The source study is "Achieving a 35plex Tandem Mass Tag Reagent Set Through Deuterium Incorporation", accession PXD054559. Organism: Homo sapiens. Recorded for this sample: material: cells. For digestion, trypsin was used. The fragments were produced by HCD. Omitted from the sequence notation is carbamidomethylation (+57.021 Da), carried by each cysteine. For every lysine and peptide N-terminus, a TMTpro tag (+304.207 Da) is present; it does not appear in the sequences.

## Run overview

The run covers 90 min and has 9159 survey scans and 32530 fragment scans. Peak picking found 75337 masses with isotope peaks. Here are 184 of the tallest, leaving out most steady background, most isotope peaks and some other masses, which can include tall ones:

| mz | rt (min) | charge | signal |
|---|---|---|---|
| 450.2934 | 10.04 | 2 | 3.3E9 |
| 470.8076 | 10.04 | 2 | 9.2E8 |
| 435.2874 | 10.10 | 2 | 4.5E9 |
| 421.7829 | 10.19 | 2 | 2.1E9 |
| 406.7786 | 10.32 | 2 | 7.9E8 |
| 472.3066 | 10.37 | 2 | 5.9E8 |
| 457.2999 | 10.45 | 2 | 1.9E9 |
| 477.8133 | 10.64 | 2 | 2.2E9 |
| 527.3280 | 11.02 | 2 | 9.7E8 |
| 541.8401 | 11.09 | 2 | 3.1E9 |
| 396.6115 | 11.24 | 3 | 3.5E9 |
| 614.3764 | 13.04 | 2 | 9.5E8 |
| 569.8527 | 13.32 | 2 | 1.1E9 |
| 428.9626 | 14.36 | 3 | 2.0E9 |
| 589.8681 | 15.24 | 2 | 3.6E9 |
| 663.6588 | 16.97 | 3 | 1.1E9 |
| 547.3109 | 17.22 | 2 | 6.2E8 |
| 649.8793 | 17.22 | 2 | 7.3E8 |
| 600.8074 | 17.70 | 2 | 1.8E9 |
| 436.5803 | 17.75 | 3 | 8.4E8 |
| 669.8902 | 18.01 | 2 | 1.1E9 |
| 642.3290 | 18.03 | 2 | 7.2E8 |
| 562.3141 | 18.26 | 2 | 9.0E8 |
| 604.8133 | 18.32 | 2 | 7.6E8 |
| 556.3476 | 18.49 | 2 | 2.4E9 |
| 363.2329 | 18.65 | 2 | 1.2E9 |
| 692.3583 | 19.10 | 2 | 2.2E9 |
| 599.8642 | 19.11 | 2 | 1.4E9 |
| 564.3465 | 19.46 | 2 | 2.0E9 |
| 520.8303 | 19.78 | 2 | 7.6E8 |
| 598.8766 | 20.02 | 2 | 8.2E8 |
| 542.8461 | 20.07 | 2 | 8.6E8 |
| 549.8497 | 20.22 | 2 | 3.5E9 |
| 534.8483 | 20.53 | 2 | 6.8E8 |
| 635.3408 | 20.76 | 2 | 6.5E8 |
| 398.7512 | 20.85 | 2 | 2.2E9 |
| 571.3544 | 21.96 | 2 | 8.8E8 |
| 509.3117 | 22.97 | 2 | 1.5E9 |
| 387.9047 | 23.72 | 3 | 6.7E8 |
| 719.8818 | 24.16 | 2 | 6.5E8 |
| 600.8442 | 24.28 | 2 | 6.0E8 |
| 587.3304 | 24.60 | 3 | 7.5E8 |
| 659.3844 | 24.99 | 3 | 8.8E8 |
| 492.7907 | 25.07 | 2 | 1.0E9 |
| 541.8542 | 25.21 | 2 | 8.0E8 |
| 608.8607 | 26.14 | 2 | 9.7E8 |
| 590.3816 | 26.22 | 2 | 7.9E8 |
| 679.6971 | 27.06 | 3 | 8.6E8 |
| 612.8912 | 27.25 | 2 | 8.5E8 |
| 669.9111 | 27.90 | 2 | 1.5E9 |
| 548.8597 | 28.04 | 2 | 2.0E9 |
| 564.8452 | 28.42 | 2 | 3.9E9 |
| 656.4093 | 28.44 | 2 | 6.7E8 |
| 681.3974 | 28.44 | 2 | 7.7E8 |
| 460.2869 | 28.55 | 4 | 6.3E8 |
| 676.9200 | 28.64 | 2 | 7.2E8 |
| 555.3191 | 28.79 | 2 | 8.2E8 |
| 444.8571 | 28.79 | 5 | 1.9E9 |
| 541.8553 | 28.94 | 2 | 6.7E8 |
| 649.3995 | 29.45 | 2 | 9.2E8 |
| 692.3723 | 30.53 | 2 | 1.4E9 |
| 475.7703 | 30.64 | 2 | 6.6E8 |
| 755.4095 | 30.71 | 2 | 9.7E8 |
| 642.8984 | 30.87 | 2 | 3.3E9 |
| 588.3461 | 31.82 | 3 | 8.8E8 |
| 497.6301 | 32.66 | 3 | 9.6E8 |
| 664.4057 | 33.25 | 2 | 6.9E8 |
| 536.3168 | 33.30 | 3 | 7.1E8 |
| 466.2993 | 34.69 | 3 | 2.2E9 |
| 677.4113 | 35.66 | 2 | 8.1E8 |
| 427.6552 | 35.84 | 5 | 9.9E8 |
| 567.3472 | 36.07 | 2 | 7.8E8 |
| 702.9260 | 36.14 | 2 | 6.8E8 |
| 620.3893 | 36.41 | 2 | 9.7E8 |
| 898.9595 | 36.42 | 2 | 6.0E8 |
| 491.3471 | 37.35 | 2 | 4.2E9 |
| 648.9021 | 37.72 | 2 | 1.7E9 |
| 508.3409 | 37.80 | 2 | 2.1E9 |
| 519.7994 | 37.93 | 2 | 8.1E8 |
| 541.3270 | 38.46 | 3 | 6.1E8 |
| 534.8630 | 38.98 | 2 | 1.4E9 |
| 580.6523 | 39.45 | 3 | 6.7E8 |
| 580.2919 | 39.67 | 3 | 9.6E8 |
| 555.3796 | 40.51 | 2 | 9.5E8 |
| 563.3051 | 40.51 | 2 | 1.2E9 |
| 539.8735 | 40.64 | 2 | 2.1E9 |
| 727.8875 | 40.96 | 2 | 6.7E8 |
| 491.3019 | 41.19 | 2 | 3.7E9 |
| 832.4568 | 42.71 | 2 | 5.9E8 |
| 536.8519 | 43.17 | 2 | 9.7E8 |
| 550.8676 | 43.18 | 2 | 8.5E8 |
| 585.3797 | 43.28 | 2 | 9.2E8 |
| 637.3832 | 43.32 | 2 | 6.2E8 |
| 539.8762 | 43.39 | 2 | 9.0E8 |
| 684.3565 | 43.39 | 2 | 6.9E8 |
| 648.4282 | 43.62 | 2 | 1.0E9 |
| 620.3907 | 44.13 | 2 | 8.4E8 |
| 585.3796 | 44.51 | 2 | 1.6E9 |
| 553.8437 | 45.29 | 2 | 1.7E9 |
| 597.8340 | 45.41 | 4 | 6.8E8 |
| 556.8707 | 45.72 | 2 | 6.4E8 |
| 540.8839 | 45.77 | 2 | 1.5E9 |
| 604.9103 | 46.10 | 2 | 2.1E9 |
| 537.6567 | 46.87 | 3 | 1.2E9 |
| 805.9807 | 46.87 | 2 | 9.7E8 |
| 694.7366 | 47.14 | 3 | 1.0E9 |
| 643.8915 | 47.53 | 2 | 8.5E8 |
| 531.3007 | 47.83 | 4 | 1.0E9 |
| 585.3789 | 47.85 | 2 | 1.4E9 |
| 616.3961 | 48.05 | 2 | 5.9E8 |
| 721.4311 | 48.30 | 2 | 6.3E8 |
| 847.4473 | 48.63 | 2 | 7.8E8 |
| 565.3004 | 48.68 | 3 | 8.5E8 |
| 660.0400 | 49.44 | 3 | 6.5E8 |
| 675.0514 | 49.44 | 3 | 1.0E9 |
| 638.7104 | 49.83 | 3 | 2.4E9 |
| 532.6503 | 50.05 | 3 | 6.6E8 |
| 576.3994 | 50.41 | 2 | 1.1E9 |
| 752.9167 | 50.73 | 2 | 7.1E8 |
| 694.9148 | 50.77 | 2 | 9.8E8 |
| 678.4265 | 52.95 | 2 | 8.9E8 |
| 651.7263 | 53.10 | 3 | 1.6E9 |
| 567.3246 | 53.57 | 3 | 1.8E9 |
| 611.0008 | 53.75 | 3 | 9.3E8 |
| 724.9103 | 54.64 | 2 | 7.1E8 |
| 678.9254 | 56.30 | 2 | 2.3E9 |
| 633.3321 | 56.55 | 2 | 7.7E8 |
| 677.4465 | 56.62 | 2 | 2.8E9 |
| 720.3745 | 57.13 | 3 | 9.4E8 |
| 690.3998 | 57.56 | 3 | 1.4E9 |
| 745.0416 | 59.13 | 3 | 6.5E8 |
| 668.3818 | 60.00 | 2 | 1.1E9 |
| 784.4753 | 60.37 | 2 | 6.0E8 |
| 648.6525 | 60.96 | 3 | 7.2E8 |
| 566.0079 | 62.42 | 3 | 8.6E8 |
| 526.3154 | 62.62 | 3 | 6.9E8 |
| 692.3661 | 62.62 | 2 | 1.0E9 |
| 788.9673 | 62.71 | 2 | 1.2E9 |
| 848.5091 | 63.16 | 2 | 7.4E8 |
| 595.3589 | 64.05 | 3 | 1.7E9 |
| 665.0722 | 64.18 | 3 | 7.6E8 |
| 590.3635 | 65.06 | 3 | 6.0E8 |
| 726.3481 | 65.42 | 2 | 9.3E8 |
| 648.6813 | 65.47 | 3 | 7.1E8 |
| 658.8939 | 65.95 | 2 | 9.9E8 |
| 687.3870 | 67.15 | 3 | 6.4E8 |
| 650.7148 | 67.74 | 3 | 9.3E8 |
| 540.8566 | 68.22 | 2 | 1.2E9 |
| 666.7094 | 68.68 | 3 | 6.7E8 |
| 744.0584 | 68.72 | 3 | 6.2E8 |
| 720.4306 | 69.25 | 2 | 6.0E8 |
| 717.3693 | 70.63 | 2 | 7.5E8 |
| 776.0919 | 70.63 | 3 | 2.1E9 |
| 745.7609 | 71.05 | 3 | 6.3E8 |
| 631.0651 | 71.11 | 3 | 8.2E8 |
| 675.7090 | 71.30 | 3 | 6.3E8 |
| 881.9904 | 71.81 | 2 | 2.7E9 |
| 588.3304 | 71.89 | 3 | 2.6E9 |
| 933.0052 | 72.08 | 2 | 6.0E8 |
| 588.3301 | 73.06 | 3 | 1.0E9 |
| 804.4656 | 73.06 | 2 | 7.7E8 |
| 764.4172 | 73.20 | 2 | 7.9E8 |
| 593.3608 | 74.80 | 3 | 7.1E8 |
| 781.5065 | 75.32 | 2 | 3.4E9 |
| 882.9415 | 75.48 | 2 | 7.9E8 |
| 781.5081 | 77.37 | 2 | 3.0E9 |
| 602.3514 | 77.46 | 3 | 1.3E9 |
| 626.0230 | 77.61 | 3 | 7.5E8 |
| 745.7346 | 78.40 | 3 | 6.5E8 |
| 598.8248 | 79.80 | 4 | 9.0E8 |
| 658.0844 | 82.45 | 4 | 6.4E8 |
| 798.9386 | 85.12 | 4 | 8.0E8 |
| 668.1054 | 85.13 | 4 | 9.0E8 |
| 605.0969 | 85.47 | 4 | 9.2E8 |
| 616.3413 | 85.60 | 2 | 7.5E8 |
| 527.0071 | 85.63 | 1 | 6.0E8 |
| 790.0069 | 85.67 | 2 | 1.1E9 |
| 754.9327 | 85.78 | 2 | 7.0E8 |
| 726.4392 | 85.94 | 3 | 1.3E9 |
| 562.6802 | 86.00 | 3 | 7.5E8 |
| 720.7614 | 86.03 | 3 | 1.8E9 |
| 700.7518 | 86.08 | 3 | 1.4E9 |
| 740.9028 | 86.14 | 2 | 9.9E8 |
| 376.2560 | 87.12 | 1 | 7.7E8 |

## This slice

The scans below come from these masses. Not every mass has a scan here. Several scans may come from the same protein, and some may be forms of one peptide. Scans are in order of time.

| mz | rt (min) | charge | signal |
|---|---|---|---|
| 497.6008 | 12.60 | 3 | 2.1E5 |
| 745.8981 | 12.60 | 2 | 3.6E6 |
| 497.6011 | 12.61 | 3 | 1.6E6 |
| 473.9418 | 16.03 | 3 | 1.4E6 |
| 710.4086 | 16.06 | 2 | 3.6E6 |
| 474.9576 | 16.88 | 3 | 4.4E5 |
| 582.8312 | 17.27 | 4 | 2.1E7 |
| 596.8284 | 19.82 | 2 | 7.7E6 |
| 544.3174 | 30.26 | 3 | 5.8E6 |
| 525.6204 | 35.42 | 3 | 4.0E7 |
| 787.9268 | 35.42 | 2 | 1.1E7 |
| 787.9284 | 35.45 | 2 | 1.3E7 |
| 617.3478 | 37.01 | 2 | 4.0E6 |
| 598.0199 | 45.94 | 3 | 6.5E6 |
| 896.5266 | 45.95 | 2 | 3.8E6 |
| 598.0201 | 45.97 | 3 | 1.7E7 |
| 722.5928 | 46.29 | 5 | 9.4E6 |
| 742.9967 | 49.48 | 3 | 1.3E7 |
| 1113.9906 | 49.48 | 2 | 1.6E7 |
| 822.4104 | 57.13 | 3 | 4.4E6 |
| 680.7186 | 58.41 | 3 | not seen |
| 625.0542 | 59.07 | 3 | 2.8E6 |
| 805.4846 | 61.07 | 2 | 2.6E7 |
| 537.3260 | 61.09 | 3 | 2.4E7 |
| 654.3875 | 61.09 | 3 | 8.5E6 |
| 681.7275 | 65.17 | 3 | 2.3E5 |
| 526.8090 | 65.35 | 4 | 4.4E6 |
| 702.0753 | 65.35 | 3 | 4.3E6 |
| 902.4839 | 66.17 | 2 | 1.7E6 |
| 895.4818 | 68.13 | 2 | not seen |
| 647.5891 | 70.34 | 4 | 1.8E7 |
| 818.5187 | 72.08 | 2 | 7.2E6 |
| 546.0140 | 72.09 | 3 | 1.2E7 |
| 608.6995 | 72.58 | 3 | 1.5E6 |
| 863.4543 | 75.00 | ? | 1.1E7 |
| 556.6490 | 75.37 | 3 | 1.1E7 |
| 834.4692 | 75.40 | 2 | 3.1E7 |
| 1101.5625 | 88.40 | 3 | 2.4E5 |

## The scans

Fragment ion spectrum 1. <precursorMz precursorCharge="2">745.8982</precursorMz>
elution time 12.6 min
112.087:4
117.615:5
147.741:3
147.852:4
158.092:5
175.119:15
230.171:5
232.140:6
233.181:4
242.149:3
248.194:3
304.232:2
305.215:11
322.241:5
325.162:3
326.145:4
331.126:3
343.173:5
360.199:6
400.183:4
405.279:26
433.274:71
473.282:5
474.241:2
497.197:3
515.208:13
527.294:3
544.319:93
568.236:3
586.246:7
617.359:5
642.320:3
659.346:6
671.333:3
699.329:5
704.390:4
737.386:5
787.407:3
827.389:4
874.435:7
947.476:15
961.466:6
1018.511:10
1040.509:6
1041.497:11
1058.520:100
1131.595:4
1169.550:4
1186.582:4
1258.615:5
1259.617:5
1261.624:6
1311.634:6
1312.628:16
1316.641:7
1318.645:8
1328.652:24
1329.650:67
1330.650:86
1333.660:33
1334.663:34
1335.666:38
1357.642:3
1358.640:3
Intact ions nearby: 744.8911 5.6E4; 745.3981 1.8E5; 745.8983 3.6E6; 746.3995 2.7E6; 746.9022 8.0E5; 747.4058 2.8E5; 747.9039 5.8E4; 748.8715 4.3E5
Peptide matches:
#1 QPSSQDALQGR: 0.99
Protein: Inactive tyrosine-protein kinase 7 (PTK7, Q13308)
Peaks accounted for: 112.087 (imm(R-NH3)), 158.092 (y1-NH3), 175.119 (y1), 232.140 (y2), 242.149 (int. LQ), 305.215 (tag ion), 331.126 (int. SQD), 343.173 (y3-NH3), 360.199 (y3), 400.183 (int. PSSQ), 405.279 (a1), 433.274 (b1), 473.282 (y4), 515.208 (int. PSSQD), 527.294 (y5-NH3), 544.319 (y5), 586.246 (int. PSSQDA), 617.359 (b3), 642.320 (y6-NH3), 659.346 (y6), 704.390 (b4), 737.386 (prec-NH3++), 787.407 (y7), 874.435 (y8), 947.476 (b6), 961.466 (y9), 1018.511 (b7), 1040.509 (y10-H2O), 1041.497 (y10-NH3), 1058.520 (y10), 1131.595 (b8)

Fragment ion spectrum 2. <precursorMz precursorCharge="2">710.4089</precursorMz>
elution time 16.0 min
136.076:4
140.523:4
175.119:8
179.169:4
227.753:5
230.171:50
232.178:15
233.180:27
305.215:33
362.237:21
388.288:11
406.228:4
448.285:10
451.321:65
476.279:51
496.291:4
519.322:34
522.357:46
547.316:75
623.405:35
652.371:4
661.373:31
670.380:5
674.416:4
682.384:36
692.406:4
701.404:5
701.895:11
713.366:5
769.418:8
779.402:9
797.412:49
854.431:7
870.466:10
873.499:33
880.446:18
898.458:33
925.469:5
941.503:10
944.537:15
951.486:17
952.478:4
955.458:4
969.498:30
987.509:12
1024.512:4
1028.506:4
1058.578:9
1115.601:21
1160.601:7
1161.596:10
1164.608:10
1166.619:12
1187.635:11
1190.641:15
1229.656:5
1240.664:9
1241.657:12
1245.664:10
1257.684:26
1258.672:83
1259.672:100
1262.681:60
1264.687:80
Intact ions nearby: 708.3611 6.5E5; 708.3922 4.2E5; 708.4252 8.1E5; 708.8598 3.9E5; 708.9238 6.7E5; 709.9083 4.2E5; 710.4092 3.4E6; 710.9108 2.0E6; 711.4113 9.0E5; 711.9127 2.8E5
Peptide matches:
#1 GNAYSTAK: 0.99
Protein: Probable cysteine--tRNA ligase, mitochondrial (CARS2, Q9HA77)
Peaks accounted for: 136.076 (imm(Y)), 305.215 (tag ion), 362.237 (b1), 448.285 (a2), 451.321 (y1), 476.279 (b2), 519.322 (a3), 522.357 (y2), 547.316 (b3), 623.405 (y3), 701.404 (prec-H2O++), 701.895 (prec-NH3++), 769.418 (a5), 779.402 (b5-H2O), 797.412 (b5), 870.466 (a6), 873.499 (y5), 880.446 (b6-H2O), 898.458 (b6), 941.503 (a7), 944.537 (y6), 951.486 (b7-H2O), 952.478 (b7-NH3), 969.498 (b7), 1058.578 (y7)

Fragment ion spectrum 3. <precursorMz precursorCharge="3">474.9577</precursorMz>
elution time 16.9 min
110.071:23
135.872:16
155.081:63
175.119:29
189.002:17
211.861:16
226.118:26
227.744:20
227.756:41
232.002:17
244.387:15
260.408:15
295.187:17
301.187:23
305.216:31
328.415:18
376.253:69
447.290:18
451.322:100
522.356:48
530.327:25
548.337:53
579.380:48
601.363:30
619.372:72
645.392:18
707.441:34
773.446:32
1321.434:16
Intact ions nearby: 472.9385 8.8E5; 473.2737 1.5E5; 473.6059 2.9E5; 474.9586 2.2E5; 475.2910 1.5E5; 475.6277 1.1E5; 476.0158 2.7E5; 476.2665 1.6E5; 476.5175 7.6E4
Peptide matches:
#1 AATAPGAGAK: 0.99
Protein: Transforming acidic coiled-coil-containing protein 2 (TACC2, O95359)
Peaks accounted for: 155.081 (int. PG), 226.118 (int. APG), 305.216 (tag ion), 376.253 (b1), 447.290 (b2), 451.322 (y1), 522.356 (y2), 530.327 (b3-H2O), 548.337 (b3), 579.380 (y3), 601.363 (b4-H2O), 619.372 (b4), 707.441 (y5), 773.446 (b6)

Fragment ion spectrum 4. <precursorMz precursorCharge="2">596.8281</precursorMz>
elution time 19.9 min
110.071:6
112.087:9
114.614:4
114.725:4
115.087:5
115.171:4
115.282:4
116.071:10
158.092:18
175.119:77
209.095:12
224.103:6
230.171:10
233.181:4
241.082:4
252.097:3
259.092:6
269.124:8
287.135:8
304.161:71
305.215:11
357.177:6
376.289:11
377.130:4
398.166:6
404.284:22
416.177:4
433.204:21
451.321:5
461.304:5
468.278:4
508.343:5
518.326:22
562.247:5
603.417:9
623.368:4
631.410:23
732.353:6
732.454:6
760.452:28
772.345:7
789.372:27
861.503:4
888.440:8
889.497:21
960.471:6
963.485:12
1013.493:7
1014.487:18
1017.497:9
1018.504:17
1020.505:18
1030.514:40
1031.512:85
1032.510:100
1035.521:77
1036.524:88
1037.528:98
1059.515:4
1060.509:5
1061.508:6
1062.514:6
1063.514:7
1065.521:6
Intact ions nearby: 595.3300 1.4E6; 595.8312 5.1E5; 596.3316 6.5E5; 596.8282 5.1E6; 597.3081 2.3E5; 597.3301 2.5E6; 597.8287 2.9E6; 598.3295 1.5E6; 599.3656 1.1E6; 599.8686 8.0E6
Peptide matches:
#1 VGGLEEER: 0.99
Protein: Amyloid beta precursor like protein 2 (APLP2, Q06481)
Peaks accounted for: 112.087 (imm(R-NH3)), 158.092 (y1-NH3), 175.119 (y1), 287.135 (y2-NH3), 304.161 (y2), 305.215 (tag ion), 357.177 (int. GGLE), 376.289 (a1), 404.284 (b1), 416.177 (y3-NH3), 433.204 (y3), 461.304 (b2), 518.326 (b3), 562.247 (y4), 603.417 (a4), 631.410 (b4), 732.353 (y6), 732.454 (a5), 760.452 (b5), 772.345 (y7-NH3), 789.372 (y7), 861.503 (a6), 889.497 (b6)

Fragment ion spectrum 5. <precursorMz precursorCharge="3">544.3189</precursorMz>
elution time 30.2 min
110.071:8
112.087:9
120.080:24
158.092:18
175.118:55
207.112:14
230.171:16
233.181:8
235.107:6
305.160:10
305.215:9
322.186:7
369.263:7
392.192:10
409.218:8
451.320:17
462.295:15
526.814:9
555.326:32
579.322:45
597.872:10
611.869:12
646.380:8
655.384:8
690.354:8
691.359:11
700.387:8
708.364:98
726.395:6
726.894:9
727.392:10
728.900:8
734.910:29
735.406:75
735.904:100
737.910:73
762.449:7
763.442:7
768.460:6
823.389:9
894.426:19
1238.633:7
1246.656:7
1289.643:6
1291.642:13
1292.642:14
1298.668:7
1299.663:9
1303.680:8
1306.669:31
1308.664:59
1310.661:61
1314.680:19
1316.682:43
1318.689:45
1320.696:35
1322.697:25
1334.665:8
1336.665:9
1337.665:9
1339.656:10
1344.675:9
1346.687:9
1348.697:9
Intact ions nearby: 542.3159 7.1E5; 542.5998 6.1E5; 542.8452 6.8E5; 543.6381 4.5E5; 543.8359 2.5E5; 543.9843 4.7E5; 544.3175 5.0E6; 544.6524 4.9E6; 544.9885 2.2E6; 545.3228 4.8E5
Peptide matches:
#1 KADEGISFR: 0.99
Protein: Peroxiredoxin-1 (PRDX1, Q06830)
Peaks accounted for: 112.087 (imm(R-NH3)), 120.080 (imm(F)), 158.092 (y1-NH3), 175.118 (y1), 305.160 (y2-NH3), 305.215 (tag ion), 322.186 (y2), 369.263 (b1++), 392.192 (y3-NH3), 409.218 (y3), 462.295 (b3++), 526.814 (b4++), 555.326 (b5++), 579.322 (y5), 611.869 (b6++), 646.380 (b7-H2O++), 655.384 (b7++), 690.354 (y6-H2O), 708.364 (y6), 823.389 (y7), 894.426 (y8)

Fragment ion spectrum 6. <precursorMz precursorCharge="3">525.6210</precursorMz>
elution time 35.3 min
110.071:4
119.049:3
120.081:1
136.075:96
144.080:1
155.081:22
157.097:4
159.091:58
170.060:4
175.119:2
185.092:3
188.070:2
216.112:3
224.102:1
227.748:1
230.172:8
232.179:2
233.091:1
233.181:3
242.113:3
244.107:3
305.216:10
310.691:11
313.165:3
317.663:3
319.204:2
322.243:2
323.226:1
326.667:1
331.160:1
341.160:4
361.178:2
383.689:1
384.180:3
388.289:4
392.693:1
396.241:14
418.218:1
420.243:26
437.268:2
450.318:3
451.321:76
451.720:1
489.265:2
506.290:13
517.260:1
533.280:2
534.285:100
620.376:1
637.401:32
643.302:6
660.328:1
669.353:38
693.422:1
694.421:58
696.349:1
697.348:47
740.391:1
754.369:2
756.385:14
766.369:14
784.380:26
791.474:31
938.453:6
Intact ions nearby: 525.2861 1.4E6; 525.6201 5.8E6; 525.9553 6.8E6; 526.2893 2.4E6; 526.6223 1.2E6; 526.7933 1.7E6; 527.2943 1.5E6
Peptide matches:
#1 DNYSPGWK: 0.99
Protein: Bifunctional glutamate/proline--tRNA ligase (EPRS1, P07814)
Peaks accounted for: 136.075 (imm(Y)), 155.081 (int. PG), 157.097 (int. SP-CO), 159.091 (imm(W)), 185.092 (int. SP), 216.112 (int. GW-CO), 224.102 (int. SPG-H2O), 242.113 (int. SPG), 244.107 (int. GW), 305.216 (tag ion), 310.691 (y2-NH3++), 319.204 (y2++), 341.160 (int. PGW), 396.241 (y4++), 420.243 (b1), 451.321 (y1), 506.290 (a2), 517.260 (b2-NH3), 534.285 (b2), 620.376 (y2-NH3), 637.401 (y2), 669.353 (a3), 694.421 (y3), 697.348 (b3), 756.385 (a4), 766.369 (b4-H2O), 784.380 (b4), 791.474 (y4), 938.453 (b6)

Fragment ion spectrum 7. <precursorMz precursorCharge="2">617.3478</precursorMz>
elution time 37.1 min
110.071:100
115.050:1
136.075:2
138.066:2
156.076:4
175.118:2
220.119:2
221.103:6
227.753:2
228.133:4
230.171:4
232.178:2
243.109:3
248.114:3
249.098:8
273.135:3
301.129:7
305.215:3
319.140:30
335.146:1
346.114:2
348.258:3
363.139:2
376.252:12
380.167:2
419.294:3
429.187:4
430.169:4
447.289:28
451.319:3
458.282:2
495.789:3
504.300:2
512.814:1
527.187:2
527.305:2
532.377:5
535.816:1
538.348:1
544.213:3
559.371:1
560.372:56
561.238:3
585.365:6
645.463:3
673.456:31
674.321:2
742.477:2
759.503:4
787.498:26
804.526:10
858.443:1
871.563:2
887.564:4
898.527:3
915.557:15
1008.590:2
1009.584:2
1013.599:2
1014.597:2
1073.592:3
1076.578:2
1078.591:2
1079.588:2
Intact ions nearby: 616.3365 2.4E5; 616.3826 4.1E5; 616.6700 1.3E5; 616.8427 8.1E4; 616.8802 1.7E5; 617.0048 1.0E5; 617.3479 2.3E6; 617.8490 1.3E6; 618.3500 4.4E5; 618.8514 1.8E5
Peptide matches:
#1 AALLNQHY: 0.99
Protein: Bifunctional glutamate/proline--tRNA ligase (EPRS1, P07814)
Peaks accounted for: 110.071 (imm(H)), 136.075 (imm(Y)), 228.133 (int. LN), 243.109 (int. NQ), 301.129 (y2-H2O), 305.215 (tag ion), 319.140 (y2), 348.258 (a1), 376.252 (b1), 380.167 (int. NQH), 419.294 (a2), 429.187 (y3-H2O), 430.169 (y3-NH3), 447.289 (b2), 532.377 (a3), 544.213 (y4-NH3), 560.372 (b3), 561.238 (y4), 645.463 (a4), 673.456 (b4), 674.321 (y5), 759.503 (a5), 787.498 (b5), 858.443 (y7), 887.564 (a6), 898.527 (b6-NH3), 915.557 (b6)

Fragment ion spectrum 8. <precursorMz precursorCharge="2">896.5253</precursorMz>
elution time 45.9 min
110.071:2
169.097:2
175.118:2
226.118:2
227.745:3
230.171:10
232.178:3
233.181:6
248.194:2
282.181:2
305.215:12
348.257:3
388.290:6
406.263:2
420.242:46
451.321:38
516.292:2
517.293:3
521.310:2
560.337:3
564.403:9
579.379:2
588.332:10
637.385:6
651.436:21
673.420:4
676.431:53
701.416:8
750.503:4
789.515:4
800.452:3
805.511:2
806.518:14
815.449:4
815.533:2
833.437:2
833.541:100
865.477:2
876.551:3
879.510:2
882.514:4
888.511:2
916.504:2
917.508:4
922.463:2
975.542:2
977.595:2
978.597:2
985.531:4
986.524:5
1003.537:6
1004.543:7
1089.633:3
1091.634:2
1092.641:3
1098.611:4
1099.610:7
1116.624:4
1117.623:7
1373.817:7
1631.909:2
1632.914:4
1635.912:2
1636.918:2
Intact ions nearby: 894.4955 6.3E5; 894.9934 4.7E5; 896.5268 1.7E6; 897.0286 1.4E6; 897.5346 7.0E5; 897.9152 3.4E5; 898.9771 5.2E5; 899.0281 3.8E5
Peptide matches:
#1 DPALNTSLPQK: 0.99
Protein: Rap guanine nucleotide exchange factor 6 (RAPGEF6, Q8TEU7)
Peaks accounted for: 169.097 (int. PA), 226.118 (int. PQ), 282.181 (int. PAL), 305.215 (tag ion), 420.242 (b1), 451.321 (y1), 517.293 (b2), 560.337 (a3), 579.379 (y2), 588.332 (b3), 673.420 (a4), 676.431 (y3), 701.416 (b4), 789.515 (y4), 815.449 (b5), 876.551 (y5), 888.511 (a6), 916.504 (b6), 975.542 (a7), 977.595 (y6), 978.597 (y6 13C), 985.531 (b7-H2O), 1003.537 (b7), 1004.543 (b7 13C), 1091.634 (y7), 1098.611 (b8-H2O), 1116.624 (b8)

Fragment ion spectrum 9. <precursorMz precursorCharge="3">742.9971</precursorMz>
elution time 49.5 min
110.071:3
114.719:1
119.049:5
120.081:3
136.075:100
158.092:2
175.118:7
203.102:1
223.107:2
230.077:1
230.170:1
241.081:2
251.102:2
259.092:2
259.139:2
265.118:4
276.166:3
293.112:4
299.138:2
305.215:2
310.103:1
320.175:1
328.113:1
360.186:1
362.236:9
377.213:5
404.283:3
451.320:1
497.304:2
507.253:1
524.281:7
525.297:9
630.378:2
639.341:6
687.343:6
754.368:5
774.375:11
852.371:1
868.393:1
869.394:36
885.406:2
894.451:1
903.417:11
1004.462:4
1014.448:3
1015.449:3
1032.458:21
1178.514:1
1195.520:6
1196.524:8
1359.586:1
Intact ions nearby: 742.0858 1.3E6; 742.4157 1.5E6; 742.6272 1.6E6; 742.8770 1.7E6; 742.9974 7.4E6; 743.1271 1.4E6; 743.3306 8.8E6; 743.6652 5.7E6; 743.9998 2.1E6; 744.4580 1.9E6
Peptide matches:
#1 GYNDDYYEESYFTTR: 0.99
Protein: Emerin (EMD, P50402)
Peaks accounted for: 120.081 (imm(F)), 136.075 (imm(Y)), 158.092 (y1-NH3), 175.118 (y1), 203.102 (int. TT), 223.107 (int. SY-CO), 230.077 (int. ND), 241.081 (int. EE-H2O), 251.102 (int. SY), 259.092 (int. EE), 259.139 (y2-NH3), 265.118 (int. YE-CO), 276.166 (y2), 293.112 (int. YE), 305.215 (tag ion), 360.186 (y3-NH3), 362.236 (b1), 377.213 (y3), 497.304 (a2), 507.253 (y4-NH3), 524.281 (y4), 525.297 (b2), 639.341 (b3), 687.343 (y5), 754.368 (b4), 774.375 (y6), 852.371 (b5-NH3), 869.394 (b5), 885.406 (y7-H2O), 903.417 (y7), 1004.462 (a6), 1014.448 (b6-H2O), 1015.449 (b6-H2O 13C), 1032.458 (b6), 1195.520 (b7), 1196.524 (b7 13C)

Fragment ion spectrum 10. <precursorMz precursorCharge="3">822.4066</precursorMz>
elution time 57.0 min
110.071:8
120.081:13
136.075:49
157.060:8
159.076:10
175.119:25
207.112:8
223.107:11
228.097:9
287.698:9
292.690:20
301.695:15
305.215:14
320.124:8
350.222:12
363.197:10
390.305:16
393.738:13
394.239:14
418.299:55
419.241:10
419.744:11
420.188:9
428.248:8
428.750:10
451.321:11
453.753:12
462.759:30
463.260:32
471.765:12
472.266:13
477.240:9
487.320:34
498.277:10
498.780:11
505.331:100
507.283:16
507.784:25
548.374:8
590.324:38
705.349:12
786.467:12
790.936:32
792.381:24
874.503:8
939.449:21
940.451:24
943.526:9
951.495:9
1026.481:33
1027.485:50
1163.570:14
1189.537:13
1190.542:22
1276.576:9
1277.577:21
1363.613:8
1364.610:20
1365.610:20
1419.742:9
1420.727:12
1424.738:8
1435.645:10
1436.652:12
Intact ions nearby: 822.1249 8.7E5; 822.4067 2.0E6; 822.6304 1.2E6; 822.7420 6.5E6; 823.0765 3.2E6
Peptide matches:
#1 LSPPSSSAASSYSFSDLNSTR: 0.99
Protein: Emerin (EMD, P50402)
Peaks accounted for: 120.081 (imm(F)), 136.075 (imm(Y)), 159.076 (int. SA), 175.119 (y1), 305.215 (tag ion), 363.197 (y3), 390.305 (a1), 418.299 (b1), 477.240 (y4), 487.320 (b2-H2O), 505.331 (b2), 590.324 (y5), 705.349 (y6), 786.467 (b5), 792.381 (y7), 939.449 (y8), 940.451 (y8 13C), 1026.481 (y9), 1189.537 (y10), 1276.576 (y11), 1363.613 (y12)

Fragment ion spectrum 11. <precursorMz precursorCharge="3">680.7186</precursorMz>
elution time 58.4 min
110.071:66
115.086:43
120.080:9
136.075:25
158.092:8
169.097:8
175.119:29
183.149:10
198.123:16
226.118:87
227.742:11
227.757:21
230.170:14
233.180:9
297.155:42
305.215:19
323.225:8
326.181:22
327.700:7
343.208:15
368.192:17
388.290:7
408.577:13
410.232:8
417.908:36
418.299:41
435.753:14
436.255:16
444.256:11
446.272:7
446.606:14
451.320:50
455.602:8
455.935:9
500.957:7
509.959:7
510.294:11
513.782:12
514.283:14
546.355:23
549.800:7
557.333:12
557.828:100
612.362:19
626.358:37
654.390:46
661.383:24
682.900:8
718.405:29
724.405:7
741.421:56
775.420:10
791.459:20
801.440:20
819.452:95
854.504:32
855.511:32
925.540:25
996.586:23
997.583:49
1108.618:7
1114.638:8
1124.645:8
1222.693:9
Peptide matches:
#1 LQDGTPQAALSPLTPAR: 0.99
Protein: Smoothelin (SMTN, P53814)
Peaks accounted for: 158.092 (y1-NH3), 175.119 (y1), 297.155 (int. PQA), 305.215 (tag ion), 326.181 (y3-NH3), 327.700 (y6++), 343.208 (y3), 368.192 (int. PQAA), 418.299 (b1), 444.256 (y4), 546.355 (b2), 557.333 (y5), 654.390 (y6), 661.383 (b3), 718.405 (b4), 724.405 (y7-NH3), 741.421 (y7), 791.459 (a5), 801.440 (b5-H2O), 819.452 (b5), 854.504 (y8), 855.511 (y8 13C), 925.540 (y9), 996.586 (y10), 1124.645 (y11)

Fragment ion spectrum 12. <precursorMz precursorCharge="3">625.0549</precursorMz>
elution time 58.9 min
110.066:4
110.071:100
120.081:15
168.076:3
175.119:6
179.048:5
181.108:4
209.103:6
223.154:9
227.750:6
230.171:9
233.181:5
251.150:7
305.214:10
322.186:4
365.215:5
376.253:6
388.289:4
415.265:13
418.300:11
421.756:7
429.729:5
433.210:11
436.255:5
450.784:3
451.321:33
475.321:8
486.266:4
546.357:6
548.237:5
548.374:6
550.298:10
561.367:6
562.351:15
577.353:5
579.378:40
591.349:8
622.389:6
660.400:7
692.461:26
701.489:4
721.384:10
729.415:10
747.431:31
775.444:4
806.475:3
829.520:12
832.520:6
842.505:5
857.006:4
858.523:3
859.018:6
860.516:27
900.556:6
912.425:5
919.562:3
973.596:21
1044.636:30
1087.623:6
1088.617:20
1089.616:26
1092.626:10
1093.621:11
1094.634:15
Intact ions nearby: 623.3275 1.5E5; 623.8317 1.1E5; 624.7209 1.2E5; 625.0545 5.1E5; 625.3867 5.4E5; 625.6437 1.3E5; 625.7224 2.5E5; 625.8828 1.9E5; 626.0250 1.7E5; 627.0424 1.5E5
Peptide matches:
#1 LQGGSILAHIQK: 0.99
Protein: MAP kinase-interacting serine/threonine-protein kinase 1 (MKNK1, Q9BUB5)
Peaks accounted for: 110.071 (imm(H)), 181.108 (int. AH-CO), 209.103 (int. AH), 223.154 (int. HI-CO), 251.150 (int. HI), 305.214 (tag ion), 322.186 (int. LAH), 415.265 (y4++), 418.300 (b1), 450.784 (y5++), 451.321 (y1), 546.357 (b2), 561.367 (y2-H2O), 562.351 (y2-NH3), 579.378 (y2), 591.349 (b9++), 660.400 (b4), 692.461 (y3), 729.415 (b5-H2O), 747.431 (b5), 829.520 (y4), 832.520 (a6), 842.505 (b6-H2O), 860.516 (b6), 900.556 (y5), 973.596 (b7), 1044.636 (b8)

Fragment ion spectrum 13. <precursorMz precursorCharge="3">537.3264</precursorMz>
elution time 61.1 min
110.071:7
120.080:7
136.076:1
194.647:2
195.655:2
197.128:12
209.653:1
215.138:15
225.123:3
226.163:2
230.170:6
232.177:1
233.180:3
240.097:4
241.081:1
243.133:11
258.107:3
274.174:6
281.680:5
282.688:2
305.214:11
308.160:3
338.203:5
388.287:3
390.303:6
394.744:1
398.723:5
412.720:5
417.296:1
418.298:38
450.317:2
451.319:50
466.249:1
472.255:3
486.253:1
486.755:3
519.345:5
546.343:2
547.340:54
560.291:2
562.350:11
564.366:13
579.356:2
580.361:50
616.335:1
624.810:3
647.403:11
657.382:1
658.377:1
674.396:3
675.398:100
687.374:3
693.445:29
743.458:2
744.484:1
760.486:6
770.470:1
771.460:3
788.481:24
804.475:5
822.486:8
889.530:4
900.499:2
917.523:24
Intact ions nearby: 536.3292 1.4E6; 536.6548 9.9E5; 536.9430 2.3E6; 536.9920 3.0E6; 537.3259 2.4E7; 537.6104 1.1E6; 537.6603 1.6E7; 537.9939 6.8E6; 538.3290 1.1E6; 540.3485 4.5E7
Peptide matches:
#1 LEQLELEK: 0.99
Protein: Protein FAM107B (FAM107B, Q9H098)
Peaks accounted for: 215.138 (int. LE-CO), 225.123 (int. LE-H2O), 226.163 (y1++), 240.097 (int. EQ-H2O), 243.133 (int. LE), 258.107 (int. EQ), 281.680 (y2-H2O++), 305.214 (tag ion), 390.303 (a1), 418.298 (b1), 451.319 (y1), 519.345 (a2), 547.340 (b2), 562.350 (y2-H2O), 580.361 (y2), 647.403 (a3), 657.382 (b3-H2O), 658.377 (b3-NH3), 675.398 (b3), 693.445 (y3), 760.486 (a4), 770.470 (b4-H2O), 771.460 (b4-NH3), 788.481 (b4), 804.475 (y4-H2O), 822.486 (y4), 889.530 (a5), 900.499 (b5-NH3), 917.523 (b5)

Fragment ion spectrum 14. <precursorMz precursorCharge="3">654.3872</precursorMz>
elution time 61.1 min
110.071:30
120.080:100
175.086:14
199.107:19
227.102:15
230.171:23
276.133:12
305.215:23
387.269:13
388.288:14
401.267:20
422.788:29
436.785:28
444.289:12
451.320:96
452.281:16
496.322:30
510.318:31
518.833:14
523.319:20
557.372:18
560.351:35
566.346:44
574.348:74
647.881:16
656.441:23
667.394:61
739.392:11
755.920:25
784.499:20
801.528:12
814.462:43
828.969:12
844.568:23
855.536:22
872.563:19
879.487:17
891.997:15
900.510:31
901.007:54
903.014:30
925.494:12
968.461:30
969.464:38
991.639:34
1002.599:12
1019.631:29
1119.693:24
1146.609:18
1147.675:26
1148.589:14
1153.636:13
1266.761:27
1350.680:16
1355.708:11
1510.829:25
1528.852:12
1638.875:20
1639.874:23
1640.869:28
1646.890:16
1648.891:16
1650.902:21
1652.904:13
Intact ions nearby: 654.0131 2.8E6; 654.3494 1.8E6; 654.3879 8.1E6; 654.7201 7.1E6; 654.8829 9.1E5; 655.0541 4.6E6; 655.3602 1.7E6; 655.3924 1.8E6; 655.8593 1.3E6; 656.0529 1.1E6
Peptide matches:
#1 RLVQAFQFTDK: 0.99
Protein: Peroxiredoxin-1 (PRDX1, Q06830)
Peaks accounted for: 120.080 (imm(F)), 276.133 (int. FQ), 305.215 (tag ion), 401.267 (b4++), 436.785 (b5++), 451.320 (y1), 510.318 (b6++), 557.372 (b2-NH3), 566.346 (y2), 574.348 (b7++), 647.881 (b8++), 656.441 (b3-NH3), 667.394 (y3), 755.920 (b10++), 784.499 (b4-NH3), 801.528 (b4), 814.462 (y4), 844.568 (a5), 855.536 (b5-NH3), 872.563 (b5), 925.494 (y5-NH3), 991.639 (a6), 1002.599 (b6-NH3), 1019.631 (b6), 1510.829 (b10)

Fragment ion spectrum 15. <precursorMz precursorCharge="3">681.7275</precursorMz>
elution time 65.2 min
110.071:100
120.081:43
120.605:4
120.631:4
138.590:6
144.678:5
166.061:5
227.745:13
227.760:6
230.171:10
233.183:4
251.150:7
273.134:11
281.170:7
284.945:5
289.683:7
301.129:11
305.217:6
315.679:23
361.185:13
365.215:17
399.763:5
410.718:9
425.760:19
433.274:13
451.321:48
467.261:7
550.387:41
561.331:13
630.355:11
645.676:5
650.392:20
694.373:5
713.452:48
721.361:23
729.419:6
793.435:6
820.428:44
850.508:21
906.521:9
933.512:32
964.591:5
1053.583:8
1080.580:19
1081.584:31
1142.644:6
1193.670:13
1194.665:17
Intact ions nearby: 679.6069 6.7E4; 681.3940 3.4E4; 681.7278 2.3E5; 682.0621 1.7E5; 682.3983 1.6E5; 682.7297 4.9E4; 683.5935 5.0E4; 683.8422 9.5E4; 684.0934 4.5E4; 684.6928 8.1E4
Peptide matches:
#1 QQCVLFLHYVK: 0.99
Protein: Protein MMS22-like (MMS22L, Q6ZRQ5)
Peaks accounted for: 110.071 (imm(H)), 120.081 (imm(F)), 251.150 (int. LH), 273.134 (int. HY-CO), 301.129 (int. HY), 305.217 (tag ion), 425.760 (y4++), 433.274 (b1), 451.321 (y1), 550.387 (y2), 561.331 (b2), 713.452 (y3), 721.361 (b3), 820.428 (b4), 850.508 (y4), 933.512 (b5), 1080.580 (b6), 1193.670 (b7), 1194.665 (b7 13C)

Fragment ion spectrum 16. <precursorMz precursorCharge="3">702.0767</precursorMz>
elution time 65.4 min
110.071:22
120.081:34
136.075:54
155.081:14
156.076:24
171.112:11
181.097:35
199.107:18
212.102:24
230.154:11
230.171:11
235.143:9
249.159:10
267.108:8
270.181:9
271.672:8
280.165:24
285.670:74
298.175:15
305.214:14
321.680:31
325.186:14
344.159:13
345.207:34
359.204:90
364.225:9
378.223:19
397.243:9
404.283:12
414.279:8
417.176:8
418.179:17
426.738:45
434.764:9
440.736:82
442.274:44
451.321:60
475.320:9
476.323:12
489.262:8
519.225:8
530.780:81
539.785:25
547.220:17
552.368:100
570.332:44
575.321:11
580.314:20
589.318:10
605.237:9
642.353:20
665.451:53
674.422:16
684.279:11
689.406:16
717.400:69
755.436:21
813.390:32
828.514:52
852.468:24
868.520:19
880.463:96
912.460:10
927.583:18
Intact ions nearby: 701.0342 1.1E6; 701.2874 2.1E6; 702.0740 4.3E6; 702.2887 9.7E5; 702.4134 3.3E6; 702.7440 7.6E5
Peptide matches:
#1 HQFYPTVVYLTK: 0.99
Protein: E3 ubiquitin-protein ligase synoviolin (SYVN1, Q86TM6)
Peaks accounted for: 110.071 (imm(H)), 120.081 (imm(F)), 136.075 (imm(Y)), 171.112 (int. PT-CO), 181.097 (int. PT-H2O), 199.107 (int. PT), 280.165 (int. PTV-H2O), 285.670 (b2++), 298.175 (int. PTV), 305.214 (tag ion), 359.204 (b3++), 397.243 (int. PTVV), 414.279 (a1), 440.736 (b4++), 442.274 (b1), 451.321 (y1), 489.262 (b5++), 530.780 (b6-H2O++), 539.785 (b6++), 552.368 (y2), 570.332 (b2), 580.314 (b7-H2O++), 589.318 (b7++), 665.451 (y3), 689.406 (a3), 717.400 (b3), 828.514 (y4), 852.468 (a4), 880.463 (b4), 927.583 (y5)

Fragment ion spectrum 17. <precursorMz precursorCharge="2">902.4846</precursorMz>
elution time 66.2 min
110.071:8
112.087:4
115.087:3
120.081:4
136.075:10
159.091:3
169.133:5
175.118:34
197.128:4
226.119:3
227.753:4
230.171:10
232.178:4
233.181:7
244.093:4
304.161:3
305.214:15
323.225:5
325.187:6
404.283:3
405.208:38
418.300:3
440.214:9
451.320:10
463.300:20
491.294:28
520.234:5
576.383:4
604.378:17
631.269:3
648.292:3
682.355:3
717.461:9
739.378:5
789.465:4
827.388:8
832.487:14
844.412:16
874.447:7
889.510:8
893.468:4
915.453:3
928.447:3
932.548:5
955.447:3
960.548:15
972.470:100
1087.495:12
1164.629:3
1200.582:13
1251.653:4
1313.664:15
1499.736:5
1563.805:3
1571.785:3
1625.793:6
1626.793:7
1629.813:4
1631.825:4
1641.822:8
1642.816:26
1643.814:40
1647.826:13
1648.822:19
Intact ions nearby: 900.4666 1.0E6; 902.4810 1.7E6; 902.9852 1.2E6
Peptide matches:
#1 WLLDGAPVQDTER: 0.99
Protein: Inactive tyrosine-protein kinase 7 (PTK7, Q13308)
Peaks accounted for: 112.087 (imm(R-NH3)), 159.091 (imm(W)), 169.133 (int. PV-CO), 175.118 (y1), 197.128 (int. PV), 226.119 (int. GAP), 244.093 (int. QD), 304.161 (y2), 305.214 (tag ion), 325.187 (int. PVQ), 405.208 (y3), 440.214 (int. PVQD), 463.300 (a1), 491.294 (b1), 520.234 (y4), 576.383 (a2), 604.378 (b2), 631.269 (y5-NH3), 648.292 (y5), 717.461 (b3), 827.388 (y7-NH3), 832.487 (b4), 844.412 (y7), 889.510 (b5), 893.468 (prec-H2O++), 915.453 (y8), 932.548 (a6), 955.447 (y9-NH3), 960.548 (b6), 972.470 (y9), 1087.495 (y10), 1200.582 (y11), 1313.664 (y12)

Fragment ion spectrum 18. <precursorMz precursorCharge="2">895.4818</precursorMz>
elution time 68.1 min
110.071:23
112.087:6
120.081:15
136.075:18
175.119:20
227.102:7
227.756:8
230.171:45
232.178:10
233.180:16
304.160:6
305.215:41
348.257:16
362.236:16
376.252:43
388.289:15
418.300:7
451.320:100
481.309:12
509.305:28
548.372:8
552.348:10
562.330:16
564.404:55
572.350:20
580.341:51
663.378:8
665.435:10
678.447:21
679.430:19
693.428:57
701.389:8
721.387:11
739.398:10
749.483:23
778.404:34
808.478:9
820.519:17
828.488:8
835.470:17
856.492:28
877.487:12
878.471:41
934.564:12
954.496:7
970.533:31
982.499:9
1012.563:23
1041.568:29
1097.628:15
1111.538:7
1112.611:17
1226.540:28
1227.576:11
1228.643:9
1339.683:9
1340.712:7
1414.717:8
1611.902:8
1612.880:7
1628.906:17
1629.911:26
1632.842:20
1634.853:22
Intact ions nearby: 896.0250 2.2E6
Peptide matches:
#1 AWTDGFEDIK: 0.99
Protein: Espin-like protein (ESPNL, Q6ZVH7)
Peaks accounted for: 120.081 (imm(F)), 305.215 (tag ion), 348.257 (a1), 376.252 (b1), 451.320 (y1), 562.330 (b2), 564.404 (y2), 663.378 (b3), 679.430 (y3), 778.404 (b4), 808.478 (y4), 954.496 (a6), 982.499 (b6), 1012.563 (y6), 1111.538 (b7), 1228.643 (y8), 1414.717 (y9)

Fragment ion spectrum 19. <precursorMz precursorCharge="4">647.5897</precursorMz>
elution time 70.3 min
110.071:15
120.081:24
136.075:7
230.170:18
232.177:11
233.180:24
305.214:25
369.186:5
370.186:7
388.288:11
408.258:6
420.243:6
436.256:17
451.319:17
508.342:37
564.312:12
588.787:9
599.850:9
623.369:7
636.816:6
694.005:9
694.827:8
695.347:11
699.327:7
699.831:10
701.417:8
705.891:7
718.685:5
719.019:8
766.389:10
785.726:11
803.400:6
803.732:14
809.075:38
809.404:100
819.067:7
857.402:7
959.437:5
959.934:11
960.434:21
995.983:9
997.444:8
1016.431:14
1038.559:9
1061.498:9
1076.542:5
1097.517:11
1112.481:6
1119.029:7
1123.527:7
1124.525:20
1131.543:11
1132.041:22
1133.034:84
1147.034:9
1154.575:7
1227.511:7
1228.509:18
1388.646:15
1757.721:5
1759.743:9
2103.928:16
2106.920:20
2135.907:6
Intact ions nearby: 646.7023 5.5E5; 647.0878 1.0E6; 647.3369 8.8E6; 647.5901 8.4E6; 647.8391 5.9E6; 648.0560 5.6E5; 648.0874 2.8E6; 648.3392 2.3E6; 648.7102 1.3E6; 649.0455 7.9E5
Peptide matches: not identified

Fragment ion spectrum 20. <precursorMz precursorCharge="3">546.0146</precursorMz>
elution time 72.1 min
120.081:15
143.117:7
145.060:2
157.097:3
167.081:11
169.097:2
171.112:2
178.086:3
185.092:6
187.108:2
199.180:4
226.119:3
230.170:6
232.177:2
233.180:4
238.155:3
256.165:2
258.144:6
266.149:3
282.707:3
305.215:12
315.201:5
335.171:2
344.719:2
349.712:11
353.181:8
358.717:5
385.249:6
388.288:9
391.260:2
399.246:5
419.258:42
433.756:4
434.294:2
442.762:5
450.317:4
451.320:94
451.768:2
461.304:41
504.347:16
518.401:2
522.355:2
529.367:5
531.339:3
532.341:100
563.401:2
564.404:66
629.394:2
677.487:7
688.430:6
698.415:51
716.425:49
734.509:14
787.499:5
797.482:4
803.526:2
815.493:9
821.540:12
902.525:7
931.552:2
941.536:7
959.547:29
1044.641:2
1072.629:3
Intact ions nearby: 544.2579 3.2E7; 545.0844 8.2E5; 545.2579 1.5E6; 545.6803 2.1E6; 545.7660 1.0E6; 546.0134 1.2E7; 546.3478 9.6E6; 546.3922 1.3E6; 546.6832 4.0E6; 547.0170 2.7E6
Peptide matches:
#1 NLPSVSGLLK: 0.99
Protein: Amine oxidase [flavin-containing] A (MAOA, P21397)
Peaks accounted for: 143.117 (int. GL-CO), 145.060 (int. SG), 157.097 (int. PS-CO), 167.081 (int. PS-H2O), 169.097 (int. SV-H2O), 171.112 (int. GL), 185.092 (int. PS), 187.108 (int. SV), 258.144 (int. SGL), 282.707 (y2++), 305.215 (tag ion), 391.260 (a1), 419.258 (b1), 434.294 (y1-NH3), 451.320 (y1), 504.347 (a2), 532.341 (b2), 564.404 (y2), 629.394 (b3), 677.487 (y3), 688.430 (a4), 698.415 (b4-H2O), 716.425 (b4), 734.509 (y4), 787.499 (a5), 797.482 (b5-H2O), 803.526 (y5-H2O), 815.493 (b5), 821.540 (y5), 902.525 (b6), 931.552 (a7), 941.536 (b7-H2O), 959.547 (b7), 1044.641 (a8), 1072.629 (b8)

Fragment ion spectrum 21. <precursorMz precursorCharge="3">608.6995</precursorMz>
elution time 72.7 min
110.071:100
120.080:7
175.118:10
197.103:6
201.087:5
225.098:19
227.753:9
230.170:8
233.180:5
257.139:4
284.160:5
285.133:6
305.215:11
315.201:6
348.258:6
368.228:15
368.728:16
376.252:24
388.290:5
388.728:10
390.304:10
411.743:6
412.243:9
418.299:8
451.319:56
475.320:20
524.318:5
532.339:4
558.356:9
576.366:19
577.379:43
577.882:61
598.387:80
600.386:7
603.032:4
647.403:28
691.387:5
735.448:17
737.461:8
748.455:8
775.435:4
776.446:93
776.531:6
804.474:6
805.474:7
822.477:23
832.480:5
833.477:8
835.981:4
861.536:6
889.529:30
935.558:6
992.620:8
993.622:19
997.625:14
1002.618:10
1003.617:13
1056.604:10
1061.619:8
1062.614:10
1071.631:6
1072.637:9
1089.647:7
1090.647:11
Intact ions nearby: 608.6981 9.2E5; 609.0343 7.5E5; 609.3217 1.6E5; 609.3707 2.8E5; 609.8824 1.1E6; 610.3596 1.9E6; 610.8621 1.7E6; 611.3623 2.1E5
Peptide matches:
#1 AVTAELLSHFK: 0.99
Protein: Ethanolamine-phosphate cytidylyltransferase (PCYT2, Q99447)
Peaks accounted for: 110.071 (imm(H)), 120.080 (imm(F)), 197.103 (int. SH-CO), 201.087 (int. AE), 225.098 (int. SH), 257.139 (int. HF-CO), 285.133 (int. HF), 305.215 (tag ion), 348.258 (a1), 368.228 (y3++), 376.252 (b1), 411.743 (y4++), 451.319 (y1), 475.320 (b2), 558.356 (b3-H2O), 576.366 (b3), 598.387 (y2), 647.403 (b4), 735.448 (y3), 748.455 (a5), 776.446 (b5), 804.474 (y4-H2O), 822.477 (y4), 861.536 (a6), 889.529 (b6), 935.558 (y5), 1002.618 (b7), 1003.617 (b7 13C), 1071.631 (b8-H2O), 1089.647 (b8)

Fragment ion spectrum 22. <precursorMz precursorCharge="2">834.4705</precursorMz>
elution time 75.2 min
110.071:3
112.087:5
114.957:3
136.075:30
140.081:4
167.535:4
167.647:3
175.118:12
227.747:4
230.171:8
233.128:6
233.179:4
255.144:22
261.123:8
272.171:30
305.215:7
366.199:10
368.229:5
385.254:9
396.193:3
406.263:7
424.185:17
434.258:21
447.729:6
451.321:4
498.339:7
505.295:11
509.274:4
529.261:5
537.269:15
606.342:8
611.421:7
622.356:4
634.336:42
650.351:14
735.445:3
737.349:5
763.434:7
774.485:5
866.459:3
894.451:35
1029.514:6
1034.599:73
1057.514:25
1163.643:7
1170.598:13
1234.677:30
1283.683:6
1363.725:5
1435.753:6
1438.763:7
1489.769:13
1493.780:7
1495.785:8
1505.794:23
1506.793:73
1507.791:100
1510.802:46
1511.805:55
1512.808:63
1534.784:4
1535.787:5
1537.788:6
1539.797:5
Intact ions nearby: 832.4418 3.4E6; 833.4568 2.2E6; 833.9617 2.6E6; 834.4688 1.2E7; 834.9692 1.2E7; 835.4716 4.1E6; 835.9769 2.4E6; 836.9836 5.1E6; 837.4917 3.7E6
Peptide matches:
#1 EAEPYYLLLPR: 0.99
Protein: Autophagy protein 5 (ATG5, Q9H1Y0)
Peaks accounted for: 112.087 (imm(R-NH3)), 136.075 (imm(Y)), 175.118 (y1), 233.128 (int. PY-CO), 255.144 (y2-NH3), 261.123 (int. PY), 272.171 (y2), 305.215 (tag ion), 368.229 (y3-NH3), 385.254 (y3), 406.263 (a1), 424.185 (int. PYY), 434.258 (b1), 498.339 (y4), 505.295 (b2), 537.269 (int. PYYL), 606.342 (a3), 611.421 (y5), 634.336 (b3), 650.351 (int. PYYLL), 763.434 (int. PYYLLL), 774.485 (y6), 866.459 (a5), 894.451 (b5), 1029.514 (a6), 1034.599 (y8), 1057.514 (b6), 1163.643 (y9), 1170.598 (b7), 1234.677 (y10), 1283.683 (b8)

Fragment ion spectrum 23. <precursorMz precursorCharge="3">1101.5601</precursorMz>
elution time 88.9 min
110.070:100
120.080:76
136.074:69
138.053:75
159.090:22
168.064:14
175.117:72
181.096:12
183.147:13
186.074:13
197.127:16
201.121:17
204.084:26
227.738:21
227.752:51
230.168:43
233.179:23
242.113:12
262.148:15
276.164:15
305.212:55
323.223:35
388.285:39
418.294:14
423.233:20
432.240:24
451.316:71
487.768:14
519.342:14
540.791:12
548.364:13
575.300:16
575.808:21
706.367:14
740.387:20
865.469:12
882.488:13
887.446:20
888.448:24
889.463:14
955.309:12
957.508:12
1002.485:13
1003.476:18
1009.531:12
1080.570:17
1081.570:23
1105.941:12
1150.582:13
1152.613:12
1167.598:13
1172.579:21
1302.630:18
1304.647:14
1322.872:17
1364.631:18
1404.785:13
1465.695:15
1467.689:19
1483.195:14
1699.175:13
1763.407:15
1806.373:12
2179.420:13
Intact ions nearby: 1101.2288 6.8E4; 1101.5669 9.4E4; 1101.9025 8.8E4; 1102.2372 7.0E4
Peptide matches: no reliable match

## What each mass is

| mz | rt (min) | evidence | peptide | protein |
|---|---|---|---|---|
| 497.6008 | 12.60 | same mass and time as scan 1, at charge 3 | QPSSQDALQGR | PTK7 |
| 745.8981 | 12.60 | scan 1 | QPSSQDALQGR | PTK7 |
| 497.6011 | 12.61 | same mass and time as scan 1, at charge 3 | QPSSQDALQGR | PTK7 |
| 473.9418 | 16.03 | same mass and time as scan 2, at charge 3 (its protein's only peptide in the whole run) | GNAYSTAK | CARS2 (rests on one peptide) |
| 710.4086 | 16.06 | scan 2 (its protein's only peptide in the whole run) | GNAYSTAK | CARS2 (rests on one peptide) |
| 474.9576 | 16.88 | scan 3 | AATAPGAGAK | TACC2 |
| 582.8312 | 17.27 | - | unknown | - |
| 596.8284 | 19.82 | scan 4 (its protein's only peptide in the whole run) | VGGLEEER | APLP2 (rests on one peptide) |
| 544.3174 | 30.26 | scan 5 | KADEGISFR | PRDX1 |
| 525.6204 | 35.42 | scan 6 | DNYSPGWK | EPRS1 |
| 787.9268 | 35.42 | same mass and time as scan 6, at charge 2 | DNYSPGWK | EPRS1 |
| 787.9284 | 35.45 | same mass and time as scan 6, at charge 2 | DNYSPGWK | EPRS1 |
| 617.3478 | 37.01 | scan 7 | AALLNQHY | EPRS1 |
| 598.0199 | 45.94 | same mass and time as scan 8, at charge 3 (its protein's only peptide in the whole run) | DPALNTSLPQK | RAPGEF6 (rests on one peptide) |
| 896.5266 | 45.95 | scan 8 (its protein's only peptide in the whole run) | DPALNTSLPQK | RAPGEF6 (rests on one peptide) |
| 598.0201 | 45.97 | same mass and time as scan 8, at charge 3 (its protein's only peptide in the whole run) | DPALNTSLPQK | RAPGEF6 (rests on one peptide) |
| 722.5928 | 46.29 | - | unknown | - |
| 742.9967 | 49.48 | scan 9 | GYNDDYYEESYFTTR | EMD |
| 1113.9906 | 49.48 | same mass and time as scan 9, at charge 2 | GYNDDYYEESYFTTR | EMD |
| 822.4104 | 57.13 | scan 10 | LSPPSSSAASSYSFSDLNSTR | EMD |
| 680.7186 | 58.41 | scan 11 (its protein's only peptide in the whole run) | LQDGTPQAALSPLTPAR | SMTN (rests on one peptide) |
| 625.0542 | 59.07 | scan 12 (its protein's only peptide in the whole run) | LQGGSILAHIQK | MKNK1 (rests on one peptide) |
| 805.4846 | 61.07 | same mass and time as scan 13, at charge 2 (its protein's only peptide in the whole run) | LEQLELEK | FAM107B (rests on one peptide) |
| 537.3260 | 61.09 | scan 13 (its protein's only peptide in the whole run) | LEQLELEK | FAM107B (rests on one peptide) |
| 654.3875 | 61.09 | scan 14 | RLVQAFQFTDK | PRDX1 |
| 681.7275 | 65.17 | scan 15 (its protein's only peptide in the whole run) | QQCVLFLHYVK | MMS22L (rests on one peptide) |
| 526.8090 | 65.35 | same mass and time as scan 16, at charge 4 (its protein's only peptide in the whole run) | HQFYPTVVYLTK | SYVN1 (rests on one peptide) |
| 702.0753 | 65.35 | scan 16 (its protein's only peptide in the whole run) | HQFYPTVVYLTK | SYVN1 (rests on one peptide) |
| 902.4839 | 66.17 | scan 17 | WLLDGAPVQDTER | PTK7 |
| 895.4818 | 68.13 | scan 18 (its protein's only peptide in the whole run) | AWTDGFEDIK | ESPNL (rests on one peptide) |
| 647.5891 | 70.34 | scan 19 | unknown | - |
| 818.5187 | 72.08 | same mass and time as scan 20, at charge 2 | NLPSVSGLLK | MAOA |
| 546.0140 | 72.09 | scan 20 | NLPSVSGLLK | MAOA |
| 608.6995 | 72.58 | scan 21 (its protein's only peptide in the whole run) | AVTAELLSHFK | PCYT2 (rests on one peptide) |
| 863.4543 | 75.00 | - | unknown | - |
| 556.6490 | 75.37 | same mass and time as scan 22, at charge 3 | EAEPYYLLLPR | ATG5 |
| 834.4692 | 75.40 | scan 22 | EAEPYYLLLPR | ATG5 |
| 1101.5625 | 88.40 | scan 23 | unknown | - |

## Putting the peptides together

- Scans 1 and 17: 2 peptides of Inactive tyrosine-protein kinase 7 (PTK7, Q13308). These scans cover residues 37-47 and 65-77 of its 1070 residues.
- Scans 5 and 14: 2 peptides of Peroxiredoxin-1 (PRDX1, Q06830). These scans cover residues 120-128 and 158-168 of its 199 residues.
- Scans 6 and 7: 2 peptides of Bifunctional glutamate/proline--tRNA ligase (EPRS1, P07814). These scans cover residues 217-224 and 1347-1354 of its 1512 residues.
- Scans 9 and 10: 2 peptides of Emerin (EMD, P50402). These scans cover residues 48-68 and 89-103 of its 254 residues.